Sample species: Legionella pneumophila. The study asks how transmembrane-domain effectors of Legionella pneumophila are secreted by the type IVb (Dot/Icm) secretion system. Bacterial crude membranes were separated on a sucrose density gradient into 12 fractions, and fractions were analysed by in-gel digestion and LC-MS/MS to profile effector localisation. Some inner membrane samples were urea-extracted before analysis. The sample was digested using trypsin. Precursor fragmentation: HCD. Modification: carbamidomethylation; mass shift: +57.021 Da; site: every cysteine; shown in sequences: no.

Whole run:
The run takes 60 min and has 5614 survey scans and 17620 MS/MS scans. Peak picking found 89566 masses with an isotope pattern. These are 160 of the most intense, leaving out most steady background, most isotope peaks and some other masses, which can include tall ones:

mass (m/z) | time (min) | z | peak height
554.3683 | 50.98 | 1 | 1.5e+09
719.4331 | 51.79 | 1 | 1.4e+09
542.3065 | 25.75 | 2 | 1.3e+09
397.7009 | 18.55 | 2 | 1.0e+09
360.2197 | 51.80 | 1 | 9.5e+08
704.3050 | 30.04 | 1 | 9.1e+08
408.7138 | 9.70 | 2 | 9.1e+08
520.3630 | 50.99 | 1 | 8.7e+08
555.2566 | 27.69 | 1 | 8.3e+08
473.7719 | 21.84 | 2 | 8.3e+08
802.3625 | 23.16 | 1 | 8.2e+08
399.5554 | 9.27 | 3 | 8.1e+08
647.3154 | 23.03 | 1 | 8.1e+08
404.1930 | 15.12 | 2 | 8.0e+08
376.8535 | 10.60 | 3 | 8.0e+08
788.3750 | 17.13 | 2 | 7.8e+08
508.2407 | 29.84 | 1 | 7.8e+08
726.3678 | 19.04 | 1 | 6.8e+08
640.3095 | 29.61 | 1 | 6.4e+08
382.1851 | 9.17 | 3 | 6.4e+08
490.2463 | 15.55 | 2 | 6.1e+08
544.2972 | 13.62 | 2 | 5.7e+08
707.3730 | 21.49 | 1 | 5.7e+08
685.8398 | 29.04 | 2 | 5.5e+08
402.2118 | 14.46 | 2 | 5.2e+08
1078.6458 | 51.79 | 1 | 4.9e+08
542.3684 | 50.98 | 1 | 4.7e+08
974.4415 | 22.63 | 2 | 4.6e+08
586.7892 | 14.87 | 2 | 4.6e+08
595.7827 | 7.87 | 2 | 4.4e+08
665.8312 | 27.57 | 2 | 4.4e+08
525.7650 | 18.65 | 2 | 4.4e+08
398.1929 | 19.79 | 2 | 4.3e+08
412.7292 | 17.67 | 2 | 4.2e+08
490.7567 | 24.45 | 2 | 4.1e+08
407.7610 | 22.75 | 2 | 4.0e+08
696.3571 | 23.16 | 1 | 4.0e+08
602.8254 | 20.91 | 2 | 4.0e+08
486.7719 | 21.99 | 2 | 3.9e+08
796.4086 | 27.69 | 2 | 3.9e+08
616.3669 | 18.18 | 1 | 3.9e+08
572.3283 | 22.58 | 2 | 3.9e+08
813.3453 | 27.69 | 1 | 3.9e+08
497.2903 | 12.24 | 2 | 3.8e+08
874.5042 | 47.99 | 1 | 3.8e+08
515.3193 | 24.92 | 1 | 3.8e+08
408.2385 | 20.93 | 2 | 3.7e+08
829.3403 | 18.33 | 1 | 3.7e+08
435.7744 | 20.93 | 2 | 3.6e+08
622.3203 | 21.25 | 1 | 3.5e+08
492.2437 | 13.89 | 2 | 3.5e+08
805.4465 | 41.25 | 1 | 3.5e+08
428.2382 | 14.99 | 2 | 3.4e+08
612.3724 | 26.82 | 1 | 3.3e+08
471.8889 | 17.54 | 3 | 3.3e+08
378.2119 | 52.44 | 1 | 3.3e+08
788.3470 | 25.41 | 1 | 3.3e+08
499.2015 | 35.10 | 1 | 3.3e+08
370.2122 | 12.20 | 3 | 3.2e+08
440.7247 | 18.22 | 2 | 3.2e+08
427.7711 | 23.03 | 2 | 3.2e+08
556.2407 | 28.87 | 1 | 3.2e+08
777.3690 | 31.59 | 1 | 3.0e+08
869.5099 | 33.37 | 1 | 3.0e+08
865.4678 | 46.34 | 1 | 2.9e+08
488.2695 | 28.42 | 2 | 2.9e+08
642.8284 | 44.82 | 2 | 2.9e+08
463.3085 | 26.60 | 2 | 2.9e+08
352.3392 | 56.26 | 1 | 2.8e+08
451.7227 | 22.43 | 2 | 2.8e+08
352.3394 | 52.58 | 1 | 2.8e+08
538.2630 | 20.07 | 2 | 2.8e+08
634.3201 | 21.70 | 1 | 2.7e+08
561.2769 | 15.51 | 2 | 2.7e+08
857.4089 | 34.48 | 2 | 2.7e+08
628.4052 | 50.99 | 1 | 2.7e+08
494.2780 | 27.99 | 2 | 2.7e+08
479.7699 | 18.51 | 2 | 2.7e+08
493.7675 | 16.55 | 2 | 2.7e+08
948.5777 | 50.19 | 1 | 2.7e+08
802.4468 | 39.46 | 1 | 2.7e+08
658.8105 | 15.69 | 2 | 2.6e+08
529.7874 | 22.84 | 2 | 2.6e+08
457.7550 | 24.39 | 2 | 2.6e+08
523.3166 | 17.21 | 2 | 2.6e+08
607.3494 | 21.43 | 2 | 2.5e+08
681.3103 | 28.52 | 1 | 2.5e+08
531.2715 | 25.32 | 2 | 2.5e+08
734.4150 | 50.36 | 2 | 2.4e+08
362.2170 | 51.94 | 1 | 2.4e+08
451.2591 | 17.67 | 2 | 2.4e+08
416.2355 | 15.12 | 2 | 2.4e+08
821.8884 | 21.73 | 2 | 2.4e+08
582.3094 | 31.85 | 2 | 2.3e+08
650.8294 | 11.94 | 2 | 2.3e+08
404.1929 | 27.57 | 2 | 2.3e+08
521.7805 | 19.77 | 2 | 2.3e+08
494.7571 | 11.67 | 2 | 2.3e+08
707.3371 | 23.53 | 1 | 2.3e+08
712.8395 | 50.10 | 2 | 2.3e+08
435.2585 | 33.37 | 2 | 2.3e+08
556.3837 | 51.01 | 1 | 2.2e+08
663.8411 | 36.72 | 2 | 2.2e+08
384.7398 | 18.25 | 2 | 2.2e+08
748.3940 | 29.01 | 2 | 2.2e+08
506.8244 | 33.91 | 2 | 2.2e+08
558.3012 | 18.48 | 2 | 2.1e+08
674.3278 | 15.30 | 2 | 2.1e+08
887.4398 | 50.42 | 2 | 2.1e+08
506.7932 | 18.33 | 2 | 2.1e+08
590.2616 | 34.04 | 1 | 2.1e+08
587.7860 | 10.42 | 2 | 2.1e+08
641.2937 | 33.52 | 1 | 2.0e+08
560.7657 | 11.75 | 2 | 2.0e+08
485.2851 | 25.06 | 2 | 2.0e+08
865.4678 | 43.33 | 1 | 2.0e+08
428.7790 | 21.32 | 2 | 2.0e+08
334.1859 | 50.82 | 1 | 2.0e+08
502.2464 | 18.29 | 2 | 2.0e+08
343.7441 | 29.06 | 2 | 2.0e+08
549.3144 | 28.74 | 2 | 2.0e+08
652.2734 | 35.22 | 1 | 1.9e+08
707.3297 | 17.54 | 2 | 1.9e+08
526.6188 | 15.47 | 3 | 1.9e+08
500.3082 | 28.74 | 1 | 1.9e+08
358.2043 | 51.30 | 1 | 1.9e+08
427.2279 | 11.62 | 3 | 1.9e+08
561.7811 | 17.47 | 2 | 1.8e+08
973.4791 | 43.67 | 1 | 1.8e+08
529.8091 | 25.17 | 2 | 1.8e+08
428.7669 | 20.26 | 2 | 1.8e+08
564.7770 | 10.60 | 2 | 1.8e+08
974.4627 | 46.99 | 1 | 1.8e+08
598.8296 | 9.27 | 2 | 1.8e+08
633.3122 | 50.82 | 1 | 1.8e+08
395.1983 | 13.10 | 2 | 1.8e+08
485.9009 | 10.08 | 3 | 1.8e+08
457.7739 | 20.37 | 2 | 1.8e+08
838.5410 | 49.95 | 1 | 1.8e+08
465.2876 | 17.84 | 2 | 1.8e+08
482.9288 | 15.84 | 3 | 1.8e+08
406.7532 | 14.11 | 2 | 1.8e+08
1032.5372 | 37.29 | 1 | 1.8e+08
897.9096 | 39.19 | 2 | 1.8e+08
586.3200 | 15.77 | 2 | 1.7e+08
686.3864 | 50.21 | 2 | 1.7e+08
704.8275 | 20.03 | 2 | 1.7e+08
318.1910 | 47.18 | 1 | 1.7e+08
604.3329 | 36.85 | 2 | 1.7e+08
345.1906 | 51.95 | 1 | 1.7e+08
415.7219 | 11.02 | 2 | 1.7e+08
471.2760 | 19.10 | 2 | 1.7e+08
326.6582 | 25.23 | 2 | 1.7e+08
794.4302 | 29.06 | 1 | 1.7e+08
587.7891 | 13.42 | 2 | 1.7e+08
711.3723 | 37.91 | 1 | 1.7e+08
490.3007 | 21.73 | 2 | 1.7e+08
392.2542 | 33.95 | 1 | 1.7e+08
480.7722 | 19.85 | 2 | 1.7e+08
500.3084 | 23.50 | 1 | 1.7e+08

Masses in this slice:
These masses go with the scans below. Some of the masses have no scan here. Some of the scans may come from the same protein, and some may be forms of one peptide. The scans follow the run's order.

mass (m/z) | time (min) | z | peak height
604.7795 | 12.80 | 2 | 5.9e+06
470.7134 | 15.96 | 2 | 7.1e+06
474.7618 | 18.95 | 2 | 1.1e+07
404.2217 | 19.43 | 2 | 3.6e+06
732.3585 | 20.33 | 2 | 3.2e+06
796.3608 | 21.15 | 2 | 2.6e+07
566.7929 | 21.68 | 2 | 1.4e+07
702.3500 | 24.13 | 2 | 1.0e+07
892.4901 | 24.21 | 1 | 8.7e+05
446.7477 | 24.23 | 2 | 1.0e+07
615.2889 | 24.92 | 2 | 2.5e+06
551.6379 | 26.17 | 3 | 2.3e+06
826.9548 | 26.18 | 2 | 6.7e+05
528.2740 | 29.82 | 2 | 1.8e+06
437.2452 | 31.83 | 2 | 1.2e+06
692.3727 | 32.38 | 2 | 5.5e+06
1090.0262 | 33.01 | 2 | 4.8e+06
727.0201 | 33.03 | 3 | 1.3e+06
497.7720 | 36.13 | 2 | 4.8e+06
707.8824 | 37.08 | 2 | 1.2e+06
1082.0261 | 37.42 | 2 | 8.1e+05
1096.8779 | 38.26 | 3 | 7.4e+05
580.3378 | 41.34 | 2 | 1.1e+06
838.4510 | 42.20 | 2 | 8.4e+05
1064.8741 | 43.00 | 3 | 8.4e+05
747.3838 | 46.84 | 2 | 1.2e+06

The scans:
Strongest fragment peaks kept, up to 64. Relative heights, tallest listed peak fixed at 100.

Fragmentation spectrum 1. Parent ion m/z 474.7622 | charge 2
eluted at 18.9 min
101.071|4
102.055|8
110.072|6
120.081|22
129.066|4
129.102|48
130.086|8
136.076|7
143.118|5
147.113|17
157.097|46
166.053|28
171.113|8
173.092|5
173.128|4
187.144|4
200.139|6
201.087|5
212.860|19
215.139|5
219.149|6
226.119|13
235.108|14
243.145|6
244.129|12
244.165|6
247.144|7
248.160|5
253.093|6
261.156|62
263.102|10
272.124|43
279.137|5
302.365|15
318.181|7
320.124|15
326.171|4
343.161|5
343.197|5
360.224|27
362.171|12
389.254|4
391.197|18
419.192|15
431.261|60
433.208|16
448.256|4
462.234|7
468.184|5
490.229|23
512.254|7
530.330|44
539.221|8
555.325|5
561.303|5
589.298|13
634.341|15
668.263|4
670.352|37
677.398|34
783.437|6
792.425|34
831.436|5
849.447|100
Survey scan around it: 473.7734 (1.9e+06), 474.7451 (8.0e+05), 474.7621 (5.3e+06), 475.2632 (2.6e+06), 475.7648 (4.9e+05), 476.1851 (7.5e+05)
Assignments:
* 147.11 = y1
* 261.16 = y2
* 360.22 = y3
* 431.26 = y4
* 530.33 = y5
* 677.40 = y6
* 792.43 = y7
* 849.45 = y8
* 157.10 = b2
* 272.12 = b3
* 419.19 = b4
* 589.30 = b6
* 130.09 = y1-NH3
* 243.15 = y2-H2O
* 343.20 = y3-NH3
* 831.44 = y8-H2O
* 670.35 = b7-H2O
* 129.10 = a2
* 244.13 = a3
* 391.20 = a4
* 561.30 = a6
* 143.12 = internal VA-CO
* 171.11 = internal VA
* 219.15 = internal FV-CO
* 235.11 = internal DF-CO
* 247.14 = internal FV
* 263.10 = internal DF
* 318.18 = internal FVA
* 320.12 = internal GDF
* 362.17 = internal DFV
* 433.21 = internal DFVA
* 120.08 = immonium F
Sequence: VGDFVAVNK [0.99]
From: Signal peptidase I (lepB-1, Q5ZUD3)

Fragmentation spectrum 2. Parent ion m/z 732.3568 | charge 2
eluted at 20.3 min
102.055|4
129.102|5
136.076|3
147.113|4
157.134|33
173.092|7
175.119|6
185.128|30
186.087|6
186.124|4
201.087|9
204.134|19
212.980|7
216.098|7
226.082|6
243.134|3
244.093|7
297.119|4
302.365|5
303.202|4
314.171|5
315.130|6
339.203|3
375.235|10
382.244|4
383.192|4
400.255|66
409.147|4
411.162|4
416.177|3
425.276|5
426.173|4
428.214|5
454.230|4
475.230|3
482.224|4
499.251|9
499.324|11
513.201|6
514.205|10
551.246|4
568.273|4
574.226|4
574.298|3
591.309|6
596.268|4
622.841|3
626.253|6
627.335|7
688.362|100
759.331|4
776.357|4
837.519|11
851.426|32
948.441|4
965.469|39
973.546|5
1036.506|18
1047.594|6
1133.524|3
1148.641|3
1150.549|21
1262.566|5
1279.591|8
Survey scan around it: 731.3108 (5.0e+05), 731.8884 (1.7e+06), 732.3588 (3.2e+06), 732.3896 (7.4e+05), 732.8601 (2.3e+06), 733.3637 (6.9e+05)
Assignments:
* 175.12 = y1
* 375.24 = y3
* 591.31 = y5
* 688.36 = y6
* 851.43 = y7
* 965.47 = y8
* 1036.51 = y9
* 1150.55 = y10
* 1279.59 = y11
* 185.13 = b2
* 314.17 = b3
* 428.21 = b4
* 499.25 = b5
* 776.36 = b7
* 948.44 = y8-NH3
* 1133.52 = y10-NH3
* 1262.57 = y11-NH3
* 482.22 = b5-NH3
* 596.27 = b6-NH3
* 759.33 = b7-NH3
* 157.13 = a2
* 186.09 = internal NA
* 216.10 = internal EN-CO
* 226.08 = internal EN-H2O
* 243.13 = internal LE
* 244.09 = internal EN
* 297.12 = internal ENA-H2O
* 315.13 = internal ENA
* 102.06 = immonium E
* 136.08 = immonium Y
Sequence: ALENANYPSESLR [0.90]
From: SDR family NAD(P)-dependent oxidoreductase (JBJ86_10440, A0AAN5T143)

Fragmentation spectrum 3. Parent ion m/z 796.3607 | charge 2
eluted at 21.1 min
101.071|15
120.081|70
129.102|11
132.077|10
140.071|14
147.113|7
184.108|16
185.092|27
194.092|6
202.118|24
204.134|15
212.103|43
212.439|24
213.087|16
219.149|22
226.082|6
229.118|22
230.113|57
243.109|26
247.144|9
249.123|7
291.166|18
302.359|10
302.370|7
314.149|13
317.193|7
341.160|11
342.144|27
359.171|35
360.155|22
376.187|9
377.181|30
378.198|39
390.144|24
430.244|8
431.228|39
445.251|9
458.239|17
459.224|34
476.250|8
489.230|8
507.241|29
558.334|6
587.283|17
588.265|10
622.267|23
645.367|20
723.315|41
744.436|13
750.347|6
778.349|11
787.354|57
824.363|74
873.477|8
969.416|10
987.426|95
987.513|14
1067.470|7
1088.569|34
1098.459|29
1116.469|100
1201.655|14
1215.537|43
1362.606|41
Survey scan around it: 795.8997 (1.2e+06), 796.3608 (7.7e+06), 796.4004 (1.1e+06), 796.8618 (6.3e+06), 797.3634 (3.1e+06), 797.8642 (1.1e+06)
Assignments:
* 147.11 = y1
* 204.13 = y2
* 291.17 = y3
* 378.20 = y4
* 507.24 = y5
* 622.27 = y6
* 723.32 = y7
* 824.36 = y8
* 987.43 = y9
* 1116.47 = y10
* 1215.54 = y11
* 1362.61 = y12
* 230.11 = b2
* 377.18 = b3
* 476.25 = b4
* 129.10 = y1-H2O
* 489.23 = y5-H2O
* 969.42 = y9-H2O
* 1098.46 = y10-H2O
* 212.10 = b2-H2O
* 213.09 = b2-NH3
* 359.17 = b3-H2O
* 360.16 = b3-NH3
* 458.24 = b4-H2O
* 459.22 = b4-NH3
* 587.28 = b5-H2O
* 588.27 = b5-NH3
* 750.35 = b6-H2O
* 1067.47 = b9-H2O
* 101.07 = a1
* 202.12 = a2
* 787.35 = precursor-H2O^2
* 219.15 = internal FV-CO
* 229.12 = internal VE
* 247.14 = internal FV
* 249.12 = internal TF
* 376.19 = internal FVE
* 120.08 = immonium F
Sequence: QTFVEYTTDESSGK [0.99]
From: Signal peptidase I (lepB-1, Q5ZUD3)

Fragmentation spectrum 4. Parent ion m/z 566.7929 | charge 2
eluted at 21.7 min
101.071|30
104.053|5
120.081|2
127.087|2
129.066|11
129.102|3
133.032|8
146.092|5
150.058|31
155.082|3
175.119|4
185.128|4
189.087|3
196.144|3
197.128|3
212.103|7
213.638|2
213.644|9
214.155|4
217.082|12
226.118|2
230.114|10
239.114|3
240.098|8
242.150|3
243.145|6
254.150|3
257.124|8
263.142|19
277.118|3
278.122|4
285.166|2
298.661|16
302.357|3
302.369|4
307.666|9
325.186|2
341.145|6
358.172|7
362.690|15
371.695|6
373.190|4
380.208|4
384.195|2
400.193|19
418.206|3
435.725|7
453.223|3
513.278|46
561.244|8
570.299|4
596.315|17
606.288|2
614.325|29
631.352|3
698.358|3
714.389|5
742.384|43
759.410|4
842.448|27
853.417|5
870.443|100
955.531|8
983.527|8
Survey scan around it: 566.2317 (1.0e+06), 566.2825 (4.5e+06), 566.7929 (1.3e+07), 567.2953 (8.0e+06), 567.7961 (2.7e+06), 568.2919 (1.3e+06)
Assignments:
* 150.06 = y1
* 263.14 = y2
* 285.17 = b2
* 400.19 = b3
* 513.28 = b4
* 614.33 = b5
* 307.67 = b5^2
* 742.38 = b6
* 371.70 = b6^2
* 870.44 = b7
* 435.73 = b7^2
* 983.53 = b8
* 373.19 = y3-H2O
* 596.32 = b5-H2O
* 298.66 = b5-H2O^2
* 362.69 = b6-H2O^2
* 853.42 = b7-NH3
* 714.39 = a6
* 842.45 = a7
* 955.53 = a8
* 212.10 = internal TQ-H2O
* 214.16 = internal QI-CO
* 230.11 = internal TQ
* 242.15 = internal QI
* 257.12 = internal QQ
* 358.17 = internal TQQ
* 101.07 = immonium Q
* 104.05 = immonium M
Sequence: RQDITQQIM [0.99]
From: NADH-quinone oxidoreductase subunit J (JBJ86_04405, A0AAN5PGL2)

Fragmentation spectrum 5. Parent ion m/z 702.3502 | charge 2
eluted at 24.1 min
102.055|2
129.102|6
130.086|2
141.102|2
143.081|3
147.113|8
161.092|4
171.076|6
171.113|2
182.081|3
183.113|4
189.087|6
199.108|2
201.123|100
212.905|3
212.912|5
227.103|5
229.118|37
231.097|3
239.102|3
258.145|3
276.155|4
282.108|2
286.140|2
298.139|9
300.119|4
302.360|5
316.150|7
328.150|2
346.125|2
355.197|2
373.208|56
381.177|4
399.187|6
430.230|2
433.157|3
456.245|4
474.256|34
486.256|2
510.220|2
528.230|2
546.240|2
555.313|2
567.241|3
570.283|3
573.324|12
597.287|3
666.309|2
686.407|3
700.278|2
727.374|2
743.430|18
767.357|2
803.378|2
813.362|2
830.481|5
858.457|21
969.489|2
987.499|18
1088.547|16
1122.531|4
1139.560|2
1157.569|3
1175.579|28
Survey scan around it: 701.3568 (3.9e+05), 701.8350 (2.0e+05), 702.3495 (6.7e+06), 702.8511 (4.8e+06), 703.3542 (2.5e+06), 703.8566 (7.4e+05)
Assignments:
* 147.11 = y1
* 276.16 = y2
* 373.21 = y3
* 474.26 = y4
* 573.32 = y5
* 686.41 = y6
* 743.43 = y7
* 858.46 = y8
* 987.50 = y9
* 1088.55 = y10
* 1175.58 = y11
* 229.12 = b2
* 316.15 = b3
* 546.24 = b5
* 129.10 = y1-H2O
* 130.09 = y1-NH3
* 258.15 = y2-H2O
* 355.20 = y3-H2O
* 456.25 = y4-H2O
* 555.31 = y5-H2O
* 969.49 = y9-H2O
* 1157.57 = y11-H2O
* 298.14 = b3-H2O
* 399.19 = b4-H2O
* 528.23 = b5-H2O
* 700.28 = b7-H2O
* 813.36 = b8-H2O
* 201.12 = a2
* 161.09 = internal ST-CO
* 171.08 = internal ST-H2O
* 171.11 = internal GL
* 189.09 = internal ST
* 199.11 = internal TP
* 227.10 = internal PE
* 231.10 = internal TE
* 286.14 = internal DGL
* 328.15 = internal TPE
* 346.13 = internal TED
* 433.16 = internal STED
* 102.06 = immonium E
Sequence: DLSTEDGLVTPEK [0.99]
From: NADH-quinone oxidoreductase subunit J (JBJ86_04405, A0AAN5PGL2)

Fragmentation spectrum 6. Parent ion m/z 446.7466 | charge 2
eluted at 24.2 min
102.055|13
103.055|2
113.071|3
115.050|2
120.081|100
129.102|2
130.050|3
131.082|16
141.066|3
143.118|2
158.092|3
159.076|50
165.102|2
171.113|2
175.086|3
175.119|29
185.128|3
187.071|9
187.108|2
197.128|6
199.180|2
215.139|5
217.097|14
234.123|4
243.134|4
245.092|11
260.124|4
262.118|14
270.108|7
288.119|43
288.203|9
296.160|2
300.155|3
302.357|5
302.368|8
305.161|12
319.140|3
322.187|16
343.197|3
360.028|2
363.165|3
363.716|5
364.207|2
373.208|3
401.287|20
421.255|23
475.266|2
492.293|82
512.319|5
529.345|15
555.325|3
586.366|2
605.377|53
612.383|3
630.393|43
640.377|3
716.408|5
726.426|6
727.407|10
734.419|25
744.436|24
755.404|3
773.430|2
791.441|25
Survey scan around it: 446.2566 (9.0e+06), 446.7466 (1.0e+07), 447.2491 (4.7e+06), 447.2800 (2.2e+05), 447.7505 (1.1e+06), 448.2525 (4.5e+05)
Assignments:
* 175.12 = y1
* 322.19 = y2
* 421.26 = y3
* 492.29 = y4
* 605.38 = y5
* 734.42 = y6
* 791.44 = y7
* 159.08 = b2
* 288.12 = b3
* 158.09 = y1-NH3
* 305.16 = y2-NH3
* 475.27 = y4-NH3
* 716.41 = y6-H2O
* 773.43 = y7-H2O
* 141.07 = b2-H2O
* 270.11 = b3-H2O
* 131.08 = a2
* 260.12 = a3
* 143.12 = internal AV-CO
* 171.11 = internal AV
* 185.13 = internal IA
* 187.07 = internal GE
* 215.14 = internal EI-CO
* 243.13 = internal EI
* 300.16 = internal GEI
* 102.06 = immonium E
* 120.08 = immonium F
Sequence: TGEIAVFR [0.99]
From: Signal peptidase I (lepB-1, Q5ZUD3)

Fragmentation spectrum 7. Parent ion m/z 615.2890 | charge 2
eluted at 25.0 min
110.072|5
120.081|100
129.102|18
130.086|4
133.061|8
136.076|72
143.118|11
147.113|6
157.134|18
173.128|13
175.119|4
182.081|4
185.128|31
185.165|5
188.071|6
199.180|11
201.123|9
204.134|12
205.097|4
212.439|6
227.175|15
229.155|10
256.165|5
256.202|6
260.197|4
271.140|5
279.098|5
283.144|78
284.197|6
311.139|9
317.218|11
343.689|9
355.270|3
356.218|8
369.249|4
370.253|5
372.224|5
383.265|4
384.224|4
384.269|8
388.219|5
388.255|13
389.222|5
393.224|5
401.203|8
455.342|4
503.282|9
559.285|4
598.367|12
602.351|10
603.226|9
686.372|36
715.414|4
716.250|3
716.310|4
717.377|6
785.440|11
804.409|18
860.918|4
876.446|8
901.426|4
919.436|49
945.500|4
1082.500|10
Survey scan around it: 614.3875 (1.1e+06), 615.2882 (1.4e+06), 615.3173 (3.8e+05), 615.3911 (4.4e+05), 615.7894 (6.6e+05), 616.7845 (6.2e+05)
Assignments:
* 147.11 = y1
* 204.13 = y2
* 317.22 = y3
* 388.26 = y4
* 503.28 = y5
* 602.35 = y6
* 717.38 = y7
* 804.41 = y8
* 919.44 = y9
* 1082.50 = y10
* 311.14 = b2
* 129.10 = y1-H2O
* 130.09 = y1-NH3
* 901.43 = y9-H2O
* 283.14 = a2
* 157.13 = internal AL-CO
* 185.13 = internal AL
* 279.10 = internal YD
* 120.08 = immonium F
* 136.08 = immonium Y
Sequence: FYDSDVDALGK [0.99]
From: SDR family NAD(P)-dependent oxidoreductase (JBJ86_10440, A0AAN5T143)

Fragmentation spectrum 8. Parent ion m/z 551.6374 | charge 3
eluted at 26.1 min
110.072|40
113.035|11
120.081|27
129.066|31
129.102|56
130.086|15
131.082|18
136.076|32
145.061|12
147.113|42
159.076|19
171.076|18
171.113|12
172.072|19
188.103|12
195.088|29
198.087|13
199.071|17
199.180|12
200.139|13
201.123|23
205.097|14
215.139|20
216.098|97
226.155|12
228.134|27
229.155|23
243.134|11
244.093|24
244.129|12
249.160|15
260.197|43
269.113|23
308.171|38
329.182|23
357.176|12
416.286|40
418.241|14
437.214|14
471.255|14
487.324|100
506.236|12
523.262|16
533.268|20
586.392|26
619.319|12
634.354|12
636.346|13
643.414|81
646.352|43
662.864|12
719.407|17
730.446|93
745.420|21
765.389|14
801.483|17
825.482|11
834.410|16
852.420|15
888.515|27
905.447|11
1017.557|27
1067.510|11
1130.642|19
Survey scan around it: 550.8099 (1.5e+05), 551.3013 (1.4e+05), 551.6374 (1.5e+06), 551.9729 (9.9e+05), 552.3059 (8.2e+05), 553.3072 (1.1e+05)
Assignments:
* 147.11 = y1
* 260.20 = y2
* 416.29 = y4
* 487.32 = y5
* 586.39 = y6
* 643.41 = y7
* 730.45 = y8
* 801.48 = y9
* 888.52 = y10
* 1017.56 = y11
* 1130.64 = y12
* 634.35 = y13^2
* 662.86 = y14^2
* 719.41 = y15^2
* 216.10 = b2
* 329.18 = b3
* 523.26 = b5
* 636.35 = b6
* 765.39 = b7
* 852.42 = b8
* 1067.51 = b11
* 129.10 = y1-H2O
* 130.09 = y1-NH3
* 198.09 = b2-H2O
* 199.07 = b2-NH3
* 506.24 = b5-NH3
* 834.41 = b8-H2O
* 905.45 = b9-H2O
* 188.10 = a2
* 129.07 = internal AG
* 131.08 = internal SA-CO
* 145.06 = internal SG
* 159.08 = internal SA
* 171.11 = internal IG
* 195.09 = internal GH
* 200.14 = internal NI-CO
* 215.14 = internal LE-CO
* 228.13 = internal NI
* 243.13 = internal LE
* 244.13 = internal SGV
* 308.17 = internal IGH
* 437.21 = internal GHLE
* 110.07 = immonium H
Sequence: TNIGHLESASGVAGVIK [0.99]
From: SDR family NAD(P)-dependent oxidoreductase (JBJ86_10440, A0AAN5T143)

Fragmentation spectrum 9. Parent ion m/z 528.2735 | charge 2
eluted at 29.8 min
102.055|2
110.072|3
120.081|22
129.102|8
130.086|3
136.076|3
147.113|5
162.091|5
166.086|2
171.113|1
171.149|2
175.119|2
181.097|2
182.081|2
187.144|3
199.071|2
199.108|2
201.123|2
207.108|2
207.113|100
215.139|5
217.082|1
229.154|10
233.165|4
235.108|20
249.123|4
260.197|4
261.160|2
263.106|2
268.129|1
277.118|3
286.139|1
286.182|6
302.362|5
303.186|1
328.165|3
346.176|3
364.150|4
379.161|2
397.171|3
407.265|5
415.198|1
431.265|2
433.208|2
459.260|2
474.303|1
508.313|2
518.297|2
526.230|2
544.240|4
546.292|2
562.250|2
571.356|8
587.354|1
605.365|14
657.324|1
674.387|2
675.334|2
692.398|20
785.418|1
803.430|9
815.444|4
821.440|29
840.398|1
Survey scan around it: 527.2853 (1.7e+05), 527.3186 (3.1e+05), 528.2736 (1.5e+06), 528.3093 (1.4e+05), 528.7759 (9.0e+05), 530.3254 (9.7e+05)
Assignments:
* 147.11 = y1
* 260.20 = y2
* 407.27 = y3
* 508.31 = y4
* 605.37 = y5
* 303.19 = y5^2
* 692.40 = y6
* 821.44 = y7
* 235.11 = b2
* 364.15 = b3
* 129.10 = y1-H2O
* 130.09 = y1-NH3
* 587.35 = y5-H2O
* 674.39 = y6-H2O
* 803.43 = y7-H2O
* 207.11 = a2
* 171.11 = internal PT-CO
* 181.10 = internal PT-H2O
* 199.07 = internal ES-H2O
* 199.11 = internal PT
* 217.08 = internal ES
* 233.17 = internal FL-CO
* 249.12 = internal TF
* 261.16 = internal FL
* 268.13 = internal SPT-H2O
* 277.12 = internal FE
* 286.14 = internal SPT
* 328.17 = internal PTF-H2O
* 346.18 = internal PTF
* 433.21 = internal SPTF
* 459.26 = internal PTFL
* 102.06 = immonium E
* 120.08 = immonium F
Sequence: SFESPTFLK [0.99]
From: MFS transporter (tphA, A0A378K355)

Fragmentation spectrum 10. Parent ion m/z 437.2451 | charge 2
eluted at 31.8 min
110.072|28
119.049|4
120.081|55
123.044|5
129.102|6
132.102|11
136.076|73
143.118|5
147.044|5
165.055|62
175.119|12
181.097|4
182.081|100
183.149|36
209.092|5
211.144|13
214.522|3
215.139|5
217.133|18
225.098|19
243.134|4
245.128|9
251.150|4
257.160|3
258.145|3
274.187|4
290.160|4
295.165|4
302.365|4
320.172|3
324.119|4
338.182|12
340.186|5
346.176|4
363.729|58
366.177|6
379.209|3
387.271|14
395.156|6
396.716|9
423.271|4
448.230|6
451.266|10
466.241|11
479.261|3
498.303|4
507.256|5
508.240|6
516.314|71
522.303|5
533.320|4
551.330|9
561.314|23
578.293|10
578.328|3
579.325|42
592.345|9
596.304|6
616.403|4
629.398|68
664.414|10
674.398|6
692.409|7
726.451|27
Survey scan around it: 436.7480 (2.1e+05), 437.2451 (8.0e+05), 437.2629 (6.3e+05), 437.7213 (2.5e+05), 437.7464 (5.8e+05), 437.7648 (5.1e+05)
Assignments:
* 182.08 = y1
* 295.17 = y2
* 225.10 = b2
* 338.18 = b3
* 451.27 = b4
* 522.30 = b5
* 579.33 = b6
* 692.41 = b7
* 320.17 = b3-H2O
* 217.13 = b4-H2O^2
* 561.31 = b6-H2O
* 674.40 = b7-H2O
* 423.27 = a4
* 551.33 = a6
* 664.41 = a7
* 110.07 = immonium H
* 136.08 = immonium Y
Sequence: HSIIAGLY [0.99]
From: MFS transporter (tphA, A0A378K355)

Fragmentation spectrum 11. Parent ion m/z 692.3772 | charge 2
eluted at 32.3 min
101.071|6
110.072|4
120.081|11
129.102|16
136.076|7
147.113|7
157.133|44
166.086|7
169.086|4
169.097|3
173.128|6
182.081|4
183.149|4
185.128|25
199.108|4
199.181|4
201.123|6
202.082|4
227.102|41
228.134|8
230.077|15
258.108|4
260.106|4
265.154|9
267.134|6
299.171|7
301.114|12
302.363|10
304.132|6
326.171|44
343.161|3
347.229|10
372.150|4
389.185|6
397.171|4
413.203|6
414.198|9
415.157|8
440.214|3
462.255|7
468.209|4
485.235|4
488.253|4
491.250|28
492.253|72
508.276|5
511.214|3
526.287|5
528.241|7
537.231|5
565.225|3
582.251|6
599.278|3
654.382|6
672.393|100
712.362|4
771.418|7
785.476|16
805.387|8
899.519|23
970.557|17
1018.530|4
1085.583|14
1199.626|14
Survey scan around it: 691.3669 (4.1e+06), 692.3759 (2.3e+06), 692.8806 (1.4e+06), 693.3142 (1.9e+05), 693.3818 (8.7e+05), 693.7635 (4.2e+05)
Assignments:
* 147.11 = y1
* 347.23 = y3
* 462.26 = y4
* 672.39 = y6
* 785.48 = y7
* 899.52 = y8
* 970.56 = y9
* 1085.58 = y10
* 1199.63 = y11
* 185.13 = b2
* 299.17 = b3
* 414.20 = b4
* 485.24 = b5
* 599.28 = b6
* 712.36 = b7
* 129.10 = y1-H2O
* 654.38 = y6-H2O
* 397.17 = b4-NH3
* 468.21 = b5-NH3
* 582.25 = b6-NH3
* 157.13 = a2
* 173.13 = internal SL-CO
* 201.12 = internal SL
* 202.08 = internal ND-CO
* 228.13 = internal LN
* 230.08 = internal ND
* 301.11 = internal NDA
* 326.17 = internal PLD
* 343.16 = internal LND
* 413.20 = internal PLDS
* 415.16 = internal NDAN
* 526.29 = internal PLDSL
Sequence: ALNDANIPLDSLK [0.99]
From: SDR family NAD(P)-dependent oxidoreductase (JBJ86_10440, A0AAN5T143)

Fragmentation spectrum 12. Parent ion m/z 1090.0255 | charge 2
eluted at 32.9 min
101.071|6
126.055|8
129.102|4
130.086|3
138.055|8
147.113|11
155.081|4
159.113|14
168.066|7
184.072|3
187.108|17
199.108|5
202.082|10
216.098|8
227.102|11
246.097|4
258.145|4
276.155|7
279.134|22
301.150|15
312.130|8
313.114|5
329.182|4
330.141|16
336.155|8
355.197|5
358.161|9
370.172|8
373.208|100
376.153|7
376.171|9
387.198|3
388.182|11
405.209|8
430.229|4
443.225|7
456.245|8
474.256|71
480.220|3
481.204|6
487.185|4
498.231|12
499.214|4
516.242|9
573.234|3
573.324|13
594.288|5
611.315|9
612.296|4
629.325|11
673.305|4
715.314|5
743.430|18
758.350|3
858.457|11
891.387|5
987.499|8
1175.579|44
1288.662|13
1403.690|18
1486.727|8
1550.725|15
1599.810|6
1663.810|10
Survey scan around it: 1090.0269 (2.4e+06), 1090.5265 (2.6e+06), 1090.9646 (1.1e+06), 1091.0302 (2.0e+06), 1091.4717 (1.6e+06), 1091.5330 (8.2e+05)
Relative to scan 5, the neutral mass is about 775.35 Da heavier. The peaks in common include scan 5's y2, y3, y4, y5, y7, y8, y9 and y11.
Assignments:
* 147.11 = y1
* 276.16 = y2
* 373.21 = y3
* 474.26 = y4
* 573.32 = y5
* 743.43 = y7
* 858.46 = y8
* 987.50 = y9
* 1175.58 = y11
* 1288.66 = y12
* 1403.69 = y13
* 1550.73 = y14
* 1663.81 = y15
* 187.11 = b2
* 301.15 = b3
* 388.18 = b4
* 516.24 = b5
* 629.33 = b6
* 891.39 = b8
* 129.10 = y1-H2O
* 130.09 = y1-NH3
* 258.15 = y2-H2O
* 355.20 = y3-H2O
* 456.25 = y4-H2O
* 1486.73 = y14-CH4SO
* 1599.81 = y15-CH4SO
* 370.17 = b4-H2O
* 498.23 = b5-H2O
* 499.21 = b5-NH3
* 611.32 = b6-H2O
* 612.30 = b6-NH3
* 758.35 = b7-H2O
* 159.11 = a2
* 184.07 = internal NS-H2O
* 199.11 = internal TP
* 202.08 = internal NS
* 216.10 = internal SQ
* 227.10 = internal PE
* 312.13 = internal NSQ-H2O
* 329.18 = internal SQL
* 330.14 = internal NSQ
* 376.15 = internal LM(ox)D
* 443.23 = internal NSQL
* 101.07 = immonium Q
Sequence: SVNSQLM(ox)DLSTEDGLVTPEK [0.99]
From: NADH-quinone oxidoreductase subunit J (JBJ86_04405, A0AAN5PGL2)

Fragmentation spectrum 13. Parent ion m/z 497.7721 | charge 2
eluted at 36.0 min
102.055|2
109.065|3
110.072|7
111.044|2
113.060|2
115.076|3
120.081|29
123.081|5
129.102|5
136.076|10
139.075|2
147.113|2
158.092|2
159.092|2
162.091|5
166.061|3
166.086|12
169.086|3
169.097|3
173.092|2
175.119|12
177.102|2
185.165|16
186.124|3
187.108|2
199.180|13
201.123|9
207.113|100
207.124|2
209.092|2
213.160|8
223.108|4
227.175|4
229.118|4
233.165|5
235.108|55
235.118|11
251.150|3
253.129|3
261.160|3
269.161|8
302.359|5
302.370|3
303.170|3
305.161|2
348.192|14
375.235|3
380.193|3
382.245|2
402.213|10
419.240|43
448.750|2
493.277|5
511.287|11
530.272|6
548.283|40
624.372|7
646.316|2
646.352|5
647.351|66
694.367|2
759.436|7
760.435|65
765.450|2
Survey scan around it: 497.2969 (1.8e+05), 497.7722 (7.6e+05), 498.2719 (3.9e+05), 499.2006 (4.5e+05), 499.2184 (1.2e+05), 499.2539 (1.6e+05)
Assignments:
* 175.12 = y1
* 419.24 = y3
* 548.28 = y4
* 647.35 = y5
* 760.44 = y6
* 235.11 = b2
* 348.19 = b3
* 158.09 = y1-NH3
* 305.16 = y2-NH3
* 402.21 = y3-NH3
* 530.27 = y4-H2O
* 207.11 = a2
* 185.17 = internal LV-CO
* 201.12 = internal VE-CO
* 213.16 = internal LV
* 229.12 = internal VE
* 233.17 = internal FL-CO
* 261.16 = internal FL
* 102.06 = immonium E
* 120.08 = immonium F
Sequence: SFLVEPFR [0.99]
From: Signal peptidase I (lepB-1, Q5ZUD3)

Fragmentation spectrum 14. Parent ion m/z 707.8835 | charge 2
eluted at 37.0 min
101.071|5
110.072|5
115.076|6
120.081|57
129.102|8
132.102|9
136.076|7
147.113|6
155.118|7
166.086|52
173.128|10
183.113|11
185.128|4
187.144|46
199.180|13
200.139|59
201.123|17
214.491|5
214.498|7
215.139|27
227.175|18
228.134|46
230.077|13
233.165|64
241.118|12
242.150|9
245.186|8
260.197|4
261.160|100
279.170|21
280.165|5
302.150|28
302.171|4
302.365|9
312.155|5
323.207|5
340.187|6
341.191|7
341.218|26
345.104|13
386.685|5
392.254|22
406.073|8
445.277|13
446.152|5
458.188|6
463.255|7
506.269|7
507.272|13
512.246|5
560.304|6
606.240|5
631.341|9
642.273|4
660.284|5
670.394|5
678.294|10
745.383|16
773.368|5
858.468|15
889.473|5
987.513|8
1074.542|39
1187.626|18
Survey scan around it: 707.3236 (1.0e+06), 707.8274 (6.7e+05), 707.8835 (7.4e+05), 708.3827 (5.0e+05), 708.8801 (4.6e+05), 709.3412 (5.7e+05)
Assignments:
* 147.11 = y1
* 260.20 = y2
* 445.28 = y4
* 560.30 = y5
* 631.34 = y6
* 745.38 = y7
* 858.47 = y8
* 987.51 = y9
* 1074.54 = y10
* 1187.63 = y11
* 228.13 = b2
* 341.22 = b3
* 129.10 = y1-H2O
* 323.21 = b3-H2O
* 200.14 = a2
* 101.07 = immonium Q
Sequence: NLLSELNADGQLK [0.99]
From: SDR family NAD(P)-dependent oxidoreductase (JBJ86_10440, A0AAN5T143)

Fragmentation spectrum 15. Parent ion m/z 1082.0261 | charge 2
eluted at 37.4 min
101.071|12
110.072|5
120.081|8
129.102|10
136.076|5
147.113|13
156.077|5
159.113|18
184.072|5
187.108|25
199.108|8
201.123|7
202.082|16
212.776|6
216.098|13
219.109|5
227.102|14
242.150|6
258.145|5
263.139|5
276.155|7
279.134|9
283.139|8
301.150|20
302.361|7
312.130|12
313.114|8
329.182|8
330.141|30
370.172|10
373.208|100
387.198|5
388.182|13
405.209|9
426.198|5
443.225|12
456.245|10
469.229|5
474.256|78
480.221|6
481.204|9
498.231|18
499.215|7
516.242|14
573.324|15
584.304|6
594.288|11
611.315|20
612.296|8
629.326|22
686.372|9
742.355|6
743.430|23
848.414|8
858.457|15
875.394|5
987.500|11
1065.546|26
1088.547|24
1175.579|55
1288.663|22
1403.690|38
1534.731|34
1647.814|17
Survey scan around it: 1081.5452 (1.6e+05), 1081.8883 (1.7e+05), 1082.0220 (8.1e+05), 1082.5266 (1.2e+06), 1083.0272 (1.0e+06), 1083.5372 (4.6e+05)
Against scan 12, this peptide measures about 16.00 Da lighter. Recurring here: scan 12's y4, y5, y7, y8, y9, y11, y12 and y13. Moved by the same mass: that scan's b8 to 875.39, y14 to 1534.73, y15 to 1647.81.
Assignments:
* 147.11 = y1
* 276.16 = y2
* 373.21 = y3
* 474.26 = y4
* 573.32 = y5
* 743.43 = y7
* 858.46 = y8
* 987.50 = y9
* 1088.55 = y10
* 1175.58 = y11
* 1288.66 = y12
* 1403.69 = y13
* 1534.73 = y14
* 1647.81 = y15
* 187.11 = b2
* 301.15 = b3
* 388.18 = b4
* 516.24 = b5
* 629.33 = b6
* 875.39 = b8
* 129.10 = y1-H2O
* 258.15 = y2-H2O
* 456.25 = y4-H2O
* 283.14 = b3-H2O
* 370.17 = b4-H2O
* 498.23 = b5-H2O
* 499.22 = b5-NH3
* 611.32 = b6-H2O
* 612.30 = b6-NH3
* 742.36 = b7-H2O
* 159.11 = a2
* 184.07 = internal NS-H2O
* 199.11 = internal TP
* 201.12 = internal LS
* 202.08 = internal NS
* 216.10 = internal SQ
* 227.10 = internal PE
* 242.15 = internal QL
* 312.13 = internal NSQ-H2O
* 329.18 = internal SQL
* 330.14 = internal NSQ
* 443.23 = internal NSQL
* 101.07 = immonium Q
Sequence: SVNSQLMDLSTEDGLVTPEK [0.99]
From: NADH-quinone oxidoreductase subunit J (JBJ86_04405, A0AAN5PGL2)

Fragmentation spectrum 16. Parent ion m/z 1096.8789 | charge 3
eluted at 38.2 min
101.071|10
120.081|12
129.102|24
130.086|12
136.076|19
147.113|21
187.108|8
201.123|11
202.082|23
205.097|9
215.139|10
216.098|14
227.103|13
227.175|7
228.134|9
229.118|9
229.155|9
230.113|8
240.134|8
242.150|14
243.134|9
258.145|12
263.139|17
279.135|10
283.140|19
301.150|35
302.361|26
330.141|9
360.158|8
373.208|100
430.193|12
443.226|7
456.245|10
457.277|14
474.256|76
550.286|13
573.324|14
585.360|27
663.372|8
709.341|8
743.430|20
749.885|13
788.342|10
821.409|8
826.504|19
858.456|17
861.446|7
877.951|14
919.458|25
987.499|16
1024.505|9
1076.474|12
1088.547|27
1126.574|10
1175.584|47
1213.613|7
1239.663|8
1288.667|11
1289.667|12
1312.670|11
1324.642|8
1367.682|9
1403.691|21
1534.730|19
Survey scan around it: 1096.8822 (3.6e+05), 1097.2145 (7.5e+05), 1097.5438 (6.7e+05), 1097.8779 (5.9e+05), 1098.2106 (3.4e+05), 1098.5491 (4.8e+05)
Relative to scan 15, the neutral mass is about 1125.58 Da heavier. Recurring here: scan 15's y7, y8, y9, y10, y11, y12, y13 and y14. Shifted by that mass: scan 15's b2 to 1312.67 (b12 here).
Assignments:
* 147.11 = y1
* 373.21 = y3
* 187.11 = y3^2
* 474.26 = y4
* 573.32 = y5
* 743.43 = y7
* 858.46 = y8
* 987.50 = y9
* 1088.55 = y10
* 1175.58 = y11
* 1288.67 = y12
* 1403.69 = y13
* 1534.73 = y14
* 202.08 = b2
* 301.15 = b3
* 430.19 = b4
* 788.34 = b7
* 1126.57 = b10
* 1213.61 = b11
* 1312.67 = b12
* 821.41 = b15^2
* 877.95 = b16^2
* 129.10 = y1-H2O
* 130.09 = y1-NH3
* 258.15 = y2-H2O
* 456.25 = y4-H2O
* 229.12 = y4-NH3^2
* 283.14 = b3-H2O
* 201.12 = internal LS
* 216.10 = internal SQ
* 227.10 = internal PE
* 230.11 = internal TQ
* 242.15 = internal QL
* 330.14 = internal NSQ
* 360.16 = internal LMD
* 443.23 = internal NSQL
* 101.07 = immonium Q
* 1289.67 = y12 iso1
Sequence: NSVQ(deam)TQEKPLSVNSQLMDLSTEDGLVTPEK [0.95]
From: NADH-quinone oxidoreductase subunit J (JBJ86_04405, A0AAN5PGL2)

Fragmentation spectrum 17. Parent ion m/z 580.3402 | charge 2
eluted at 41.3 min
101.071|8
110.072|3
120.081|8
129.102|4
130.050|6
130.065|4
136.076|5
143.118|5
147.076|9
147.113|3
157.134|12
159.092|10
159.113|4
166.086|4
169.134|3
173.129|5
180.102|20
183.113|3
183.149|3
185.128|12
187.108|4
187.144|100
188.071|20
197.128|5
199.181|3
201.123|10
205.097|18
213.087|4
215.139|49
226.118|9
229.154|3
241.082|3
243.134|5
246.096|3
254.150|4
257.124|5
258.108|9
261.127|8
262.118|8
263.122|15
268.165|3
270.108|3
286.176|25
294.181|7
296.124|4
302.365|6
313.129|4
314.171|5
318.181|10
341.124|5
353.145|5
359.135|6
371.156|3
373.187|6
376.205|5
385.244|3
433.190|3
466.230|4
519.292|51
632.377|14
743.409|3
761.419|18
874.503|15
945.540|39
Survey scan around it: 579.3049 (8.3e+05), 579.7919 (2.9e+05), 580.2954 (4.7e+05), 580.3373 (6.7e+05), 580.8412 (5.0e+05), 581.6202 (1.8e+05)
Assignments:
* 147.11 = y1
* 294.18 = y2
* 519.29 = y4
* 632.38 = y5
* 761.42 = y6
* 874.50 = y7
* 945.54 = y8
* 215.14 = b2
* 286.18 = b3
* 129.10 = y1-H2O
* 743.41 = y6-H2O
* 197.13 = b2-H2O
* 268.17 = b3-H2O
* 187.14 = a2
* 157.13 = internal LA-CO
* 185.13 = internal LA
* 226.12 = internal PQ
* 243.13 = internal LE
* 314.17 = internal ALE
* 373.19 = internal PQF
* 101.07 = immonium Q
* 120.08 = immonium F
Sequence: TLALELPQFK [0.99]
From: SDR family NAD(P)-dependent oxidoreductase (JBJ86_10440, A0AAN5T143)

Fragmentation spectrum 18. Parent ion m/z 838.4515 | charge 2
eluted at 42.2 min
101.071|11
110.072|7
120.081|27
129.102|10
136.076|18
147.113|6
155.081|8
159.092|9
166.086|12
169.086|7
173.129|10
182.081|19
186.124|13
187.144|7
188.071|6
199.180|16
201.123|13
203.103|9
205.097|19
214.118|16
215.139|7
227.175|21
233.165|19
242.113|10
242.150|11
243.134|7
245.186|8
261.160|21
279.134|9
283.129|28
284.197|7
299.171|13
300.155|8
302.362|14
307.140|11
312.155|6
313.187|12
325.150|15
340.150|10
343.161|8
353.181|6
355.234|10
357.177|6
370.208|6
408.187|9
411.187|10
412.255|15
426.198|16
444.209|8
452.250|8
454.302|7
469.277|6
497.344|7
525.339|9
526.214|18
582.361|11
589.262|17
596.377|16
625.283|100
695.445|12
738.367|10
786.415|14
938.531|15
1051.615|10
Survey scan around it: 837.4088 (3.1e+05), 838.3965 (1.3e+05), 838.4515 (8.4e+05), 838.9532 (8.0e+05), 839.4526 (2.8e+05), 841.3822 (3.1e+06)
Assignments:
* 182.08 = y1
* 283.13 = y2
* 625.28 = y6
* 738.37 = y7
* 227.18 = b2
* 355.23 = b3
* 412.26 = b4
* 525.34 = b5
* 596.38 = b6
* 695.45 = b7
* 938.53 = b10
* 1051.62 = b11
* 199.18 = a2
* 497.34 = a5
* 214.12 = internal VGG
* 242.11 = internal PGS
* 242.15 = internal GLA
* 284.20 = internal LAV
* 299.17 = internal IQG
* 300.16 = internal GEL
* 343.16 = internal VGGE
* 357.18 = internal GGEL
* 370.21 = internal QGLA
* 444.21 = internal PGSTT
* 101.07 = immonium Q
* 136.08 = immonium Y
Sequence: LIQGLAVGGELPGSTTY [0.99]
From: MFS transporter (tphA, A0A378K355)

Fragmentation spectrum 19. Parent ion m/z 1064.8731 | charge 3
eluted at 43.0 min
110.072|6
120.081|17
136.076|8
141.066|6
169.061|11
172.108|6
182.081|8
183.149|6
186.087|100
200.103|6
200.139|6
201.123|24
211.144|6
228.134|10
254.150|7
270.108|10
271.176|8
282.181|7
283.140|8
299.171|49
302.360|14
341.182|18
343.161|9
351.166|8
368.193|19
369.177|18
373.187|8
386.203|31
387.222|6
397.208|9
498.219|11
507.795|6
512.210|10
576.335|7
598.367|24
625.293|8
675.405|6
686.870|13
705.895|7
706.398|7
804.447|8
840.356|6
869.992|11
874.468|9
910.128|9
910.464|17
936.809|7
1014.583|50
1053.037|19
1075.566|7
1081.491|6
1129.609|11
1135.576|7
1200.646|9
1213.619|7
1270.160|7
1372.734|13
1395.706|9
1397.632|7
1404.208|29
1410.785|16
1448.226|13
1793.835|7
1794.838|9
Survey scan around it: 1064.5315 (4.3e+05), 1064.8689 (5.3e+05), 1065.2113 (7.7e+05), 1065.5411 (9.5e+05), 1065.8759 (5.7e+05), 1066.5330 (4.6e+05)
Assignments:
* 576.34 = y5
* 675.41 = y6
* 804.45 = y7
* 1014.58 = y9
* 507.80 = y9^2
* 1129.61 = y10
* 1200.65 = y11
* 1410.79 = y13
* 705.90 = y13^2
* 1404.21 = y27^2
* 186.09 = b2
* 299.17 = b3
* 386.20 = b4
* 1395.71 = y27-NH3^2
* 169.06 = b2-NH3
* 368.19 = b4-H2O
* 369.18 = b4-NH3
* 271.18 = a3
* 183.15 = internal PL-CO
* 200.14 = internal NL-CO
* 201.12 = internal LS
* 211.14 = internal PL
* 228.13 = internal NL
* 270.11 = internal PGD
* 282.18 = internal PLA
* 343.16 = internal EVN
* 397.21 = internal PLAD
* 498.22 = internal PGDID
* 110.07 = immonium H
* 120.08 = immonium F
* 706.40 = y13^2 iso1
Sequence: ANLSPGDIDFVEAHGTGTPLADPIEVNTLTK [0.90]
From: SDR family NAD(P)-dependent oxidoreductase (JBJ86_10440, A0AAN5T143)

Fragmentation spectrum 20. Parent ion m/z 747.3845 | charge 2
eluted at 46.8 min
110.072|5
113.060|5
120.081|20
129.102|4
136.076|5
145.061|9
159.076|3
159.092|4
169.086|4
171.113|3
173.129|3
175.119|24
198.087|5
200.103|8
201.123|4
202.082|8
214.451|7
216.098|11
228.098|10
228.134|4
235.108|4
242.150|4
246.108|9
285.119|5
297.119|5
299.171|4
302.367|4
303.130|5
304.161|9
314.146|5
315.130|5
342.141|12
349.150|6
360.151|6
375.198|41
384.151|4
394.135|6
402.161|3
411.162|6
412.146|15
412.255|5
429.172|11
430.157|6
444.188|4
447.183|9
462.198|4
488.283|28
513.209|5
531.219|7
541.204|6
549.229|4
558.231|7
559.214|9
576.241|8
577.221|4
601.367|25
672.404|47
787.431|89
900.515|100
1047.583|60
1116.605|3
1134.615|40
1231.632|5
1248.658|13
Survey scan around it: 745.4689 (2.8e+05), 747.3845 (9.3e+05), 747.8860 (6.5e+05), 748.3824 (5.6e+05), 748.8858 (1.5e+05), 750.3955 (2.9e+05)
Assignments:
* 175.12 = y1
* 304.16 = y2
* 375.20 = y3
* 488.28 = y4
* 601.37 = y5
* 672.40 = y6
* 787.43 = y7
* 900.52 = y8
* 1047.58 = y9
* 1134.62 = y10
* 1248.66 = y11
* 145.06 = b2
* 246.11 = b3
* 360.15 = b4
* 447.18 = b5
* 1116.61 = y10-H2O
* 1231.63 = y11-NH3
* 228.10 = b3-H2O
* 342.14 = b4-H2O
* 429.17 = b5-H2O
* 430.16 = b5-NH3
* 576.24 = b6-H2O
* 577.22 = b6-NH3
* 159.08 = internal GT
* 198.09 = internal TN-H2O
* 202.08 = internal NS
* 216.10 = internal TN
* 235.11 = internal SF
* 285.12 = internal TNS-H2O
* 303.13 = internal TNS
* 349.15 = internal NSF
* 120.08 = immonium F
Sequence: SGTNSFLDALIAER [0.99]
From: SDR family NAD(P)-dependent oxidoreductase (JBJ86_10440, A0AAN5T143)

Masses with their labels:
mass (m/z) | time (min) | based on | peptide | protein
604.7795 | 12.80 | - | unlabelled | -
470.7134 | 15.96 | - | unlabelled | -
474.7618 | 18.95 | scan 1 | VGDFVAVNK | lepB-1
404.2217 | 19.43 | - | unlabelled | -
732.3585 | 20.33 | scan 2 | ALENANYPSESLR | SDR family NAD(P)-dependent oxidoreductase (A0AAN5T143)
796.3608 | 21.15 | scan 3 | QTFVEYTTDESSGK | lepB-1
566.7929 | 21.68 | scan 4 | RQDITQQIM | NADH-quinone oxidoreductase subunit J (A0AAN5PGL2)
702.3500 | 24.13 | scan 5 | DLSTEDGLVTPEK | NADH-quinone oxidoreductase subunit J (A0AAN5PGL2)
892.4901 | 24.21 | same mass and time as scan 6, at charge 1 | TGEIAVFR | lepB-1
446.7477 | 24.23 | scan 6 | TGEIAVFR | lepB-1
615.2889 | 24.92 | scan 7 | FYDSDVDALGK | SDR family NAD(P)-dependent oxidoreductase (A0AAN5T143)
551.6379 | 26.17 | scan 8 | TNIGHLESASGVAGVIK | SDR family NAD(P)-dependent oxidoreductase (A0AAN5T143)
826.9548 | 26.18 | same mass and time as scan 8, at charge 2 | TNIGHLESASGVAGVIK | SDR family NAD(P)-dependent oxidoreductase (A0AAN5T143)
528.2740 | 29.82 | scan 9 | SFESPTFLK | tphA
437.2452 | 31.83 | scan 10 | HSIIAGLY | tphA
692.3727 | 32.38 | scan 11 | ALNDANIPLDSLK | SDR family NAD(P)-dependent oxidoreductase (A0AAN5T143)
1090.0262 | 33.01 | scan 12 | SVNSQLM(ox)DLSTEDGLVTPEK | NADH-quinone oxidoreductase subunit J (A0AAN5PGL2)
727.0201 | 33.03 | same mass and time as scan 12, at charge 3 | SVNSQLM(ox)DLSTEDGLVTPEK | NADH-quinone oxidoreductase subunit J (A0AAN5PGL2)
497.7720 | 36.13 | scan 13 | SFLVEPFR | lepB-1
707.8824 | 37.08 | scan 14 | NLLSELNADGQLK | SDR family NAD(P)-dependent oxidoreductase (A0AAN5T143)
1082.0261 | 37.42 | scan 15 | SVNSQLMDLSTEDGLVTPEK | NADH-quinone oxidoreductase subunit J (A0AAN5PGL2)
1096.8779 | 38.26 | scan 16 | NSVQ(deam)TQEKPLSVNSQLMDLSTEDGLVTPEK | NADH-quinone oxidoreductase subunit J (A0AAN5PGL2)
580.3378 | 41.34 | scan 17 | TLALELPQFK | SDR family NAD(P)-dependent oxidoreductase (A0AAN5T143)
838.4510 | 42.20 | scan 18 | LIQGLAVGGELPGSTTY | tphA
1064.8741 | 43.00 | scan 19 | ANLSPGDIDFVEAHGTGTPLADPIEVNTLTK | SDR family NAD(P)-dependent oxidoreductase (A0AAN5T143)
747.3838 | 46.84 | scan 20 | SGTNSFLDALIAER | SDR family NAD(P)-dependent oxidoreductase (A0AAN5T143)

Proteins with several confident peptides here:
- Scans 1, 3, 6 and 13: 4 peptides of Signal peptidase I (lepB-1, Q5ZUD3). These scans cover residues 66-73, 85-93, 115-122 and 159-172 of its 260 residues.
- Scans 2, 7, 8, 11, 14, 17, 19 and 20: 8 peptides of SDR family NAD(P)-dependent oxidoreductase (JBJ86_10440, A0AAN5T143). These scans cover residues 118-130, 745-755, 996-1026, 1414-1423, 1556-1568, 1635-1648, 1959-1971 and 2205-2221 of its 3780 residues.
- Scans 4, 5, 12, 15 and 16: 4 peptides of NADH-quinone oxidoreductase subunit J (JBJ86_04405, A0AAN5PGL2). These scans cover residues 119-148 and 195-203 of its 219 residues.
- Scans 9, 10 and 18: 3 peptides of MFS transporter (tphA, A0A378K355). These scans cover residues 7-14, 117-133 and 203-211 of its 418 residues.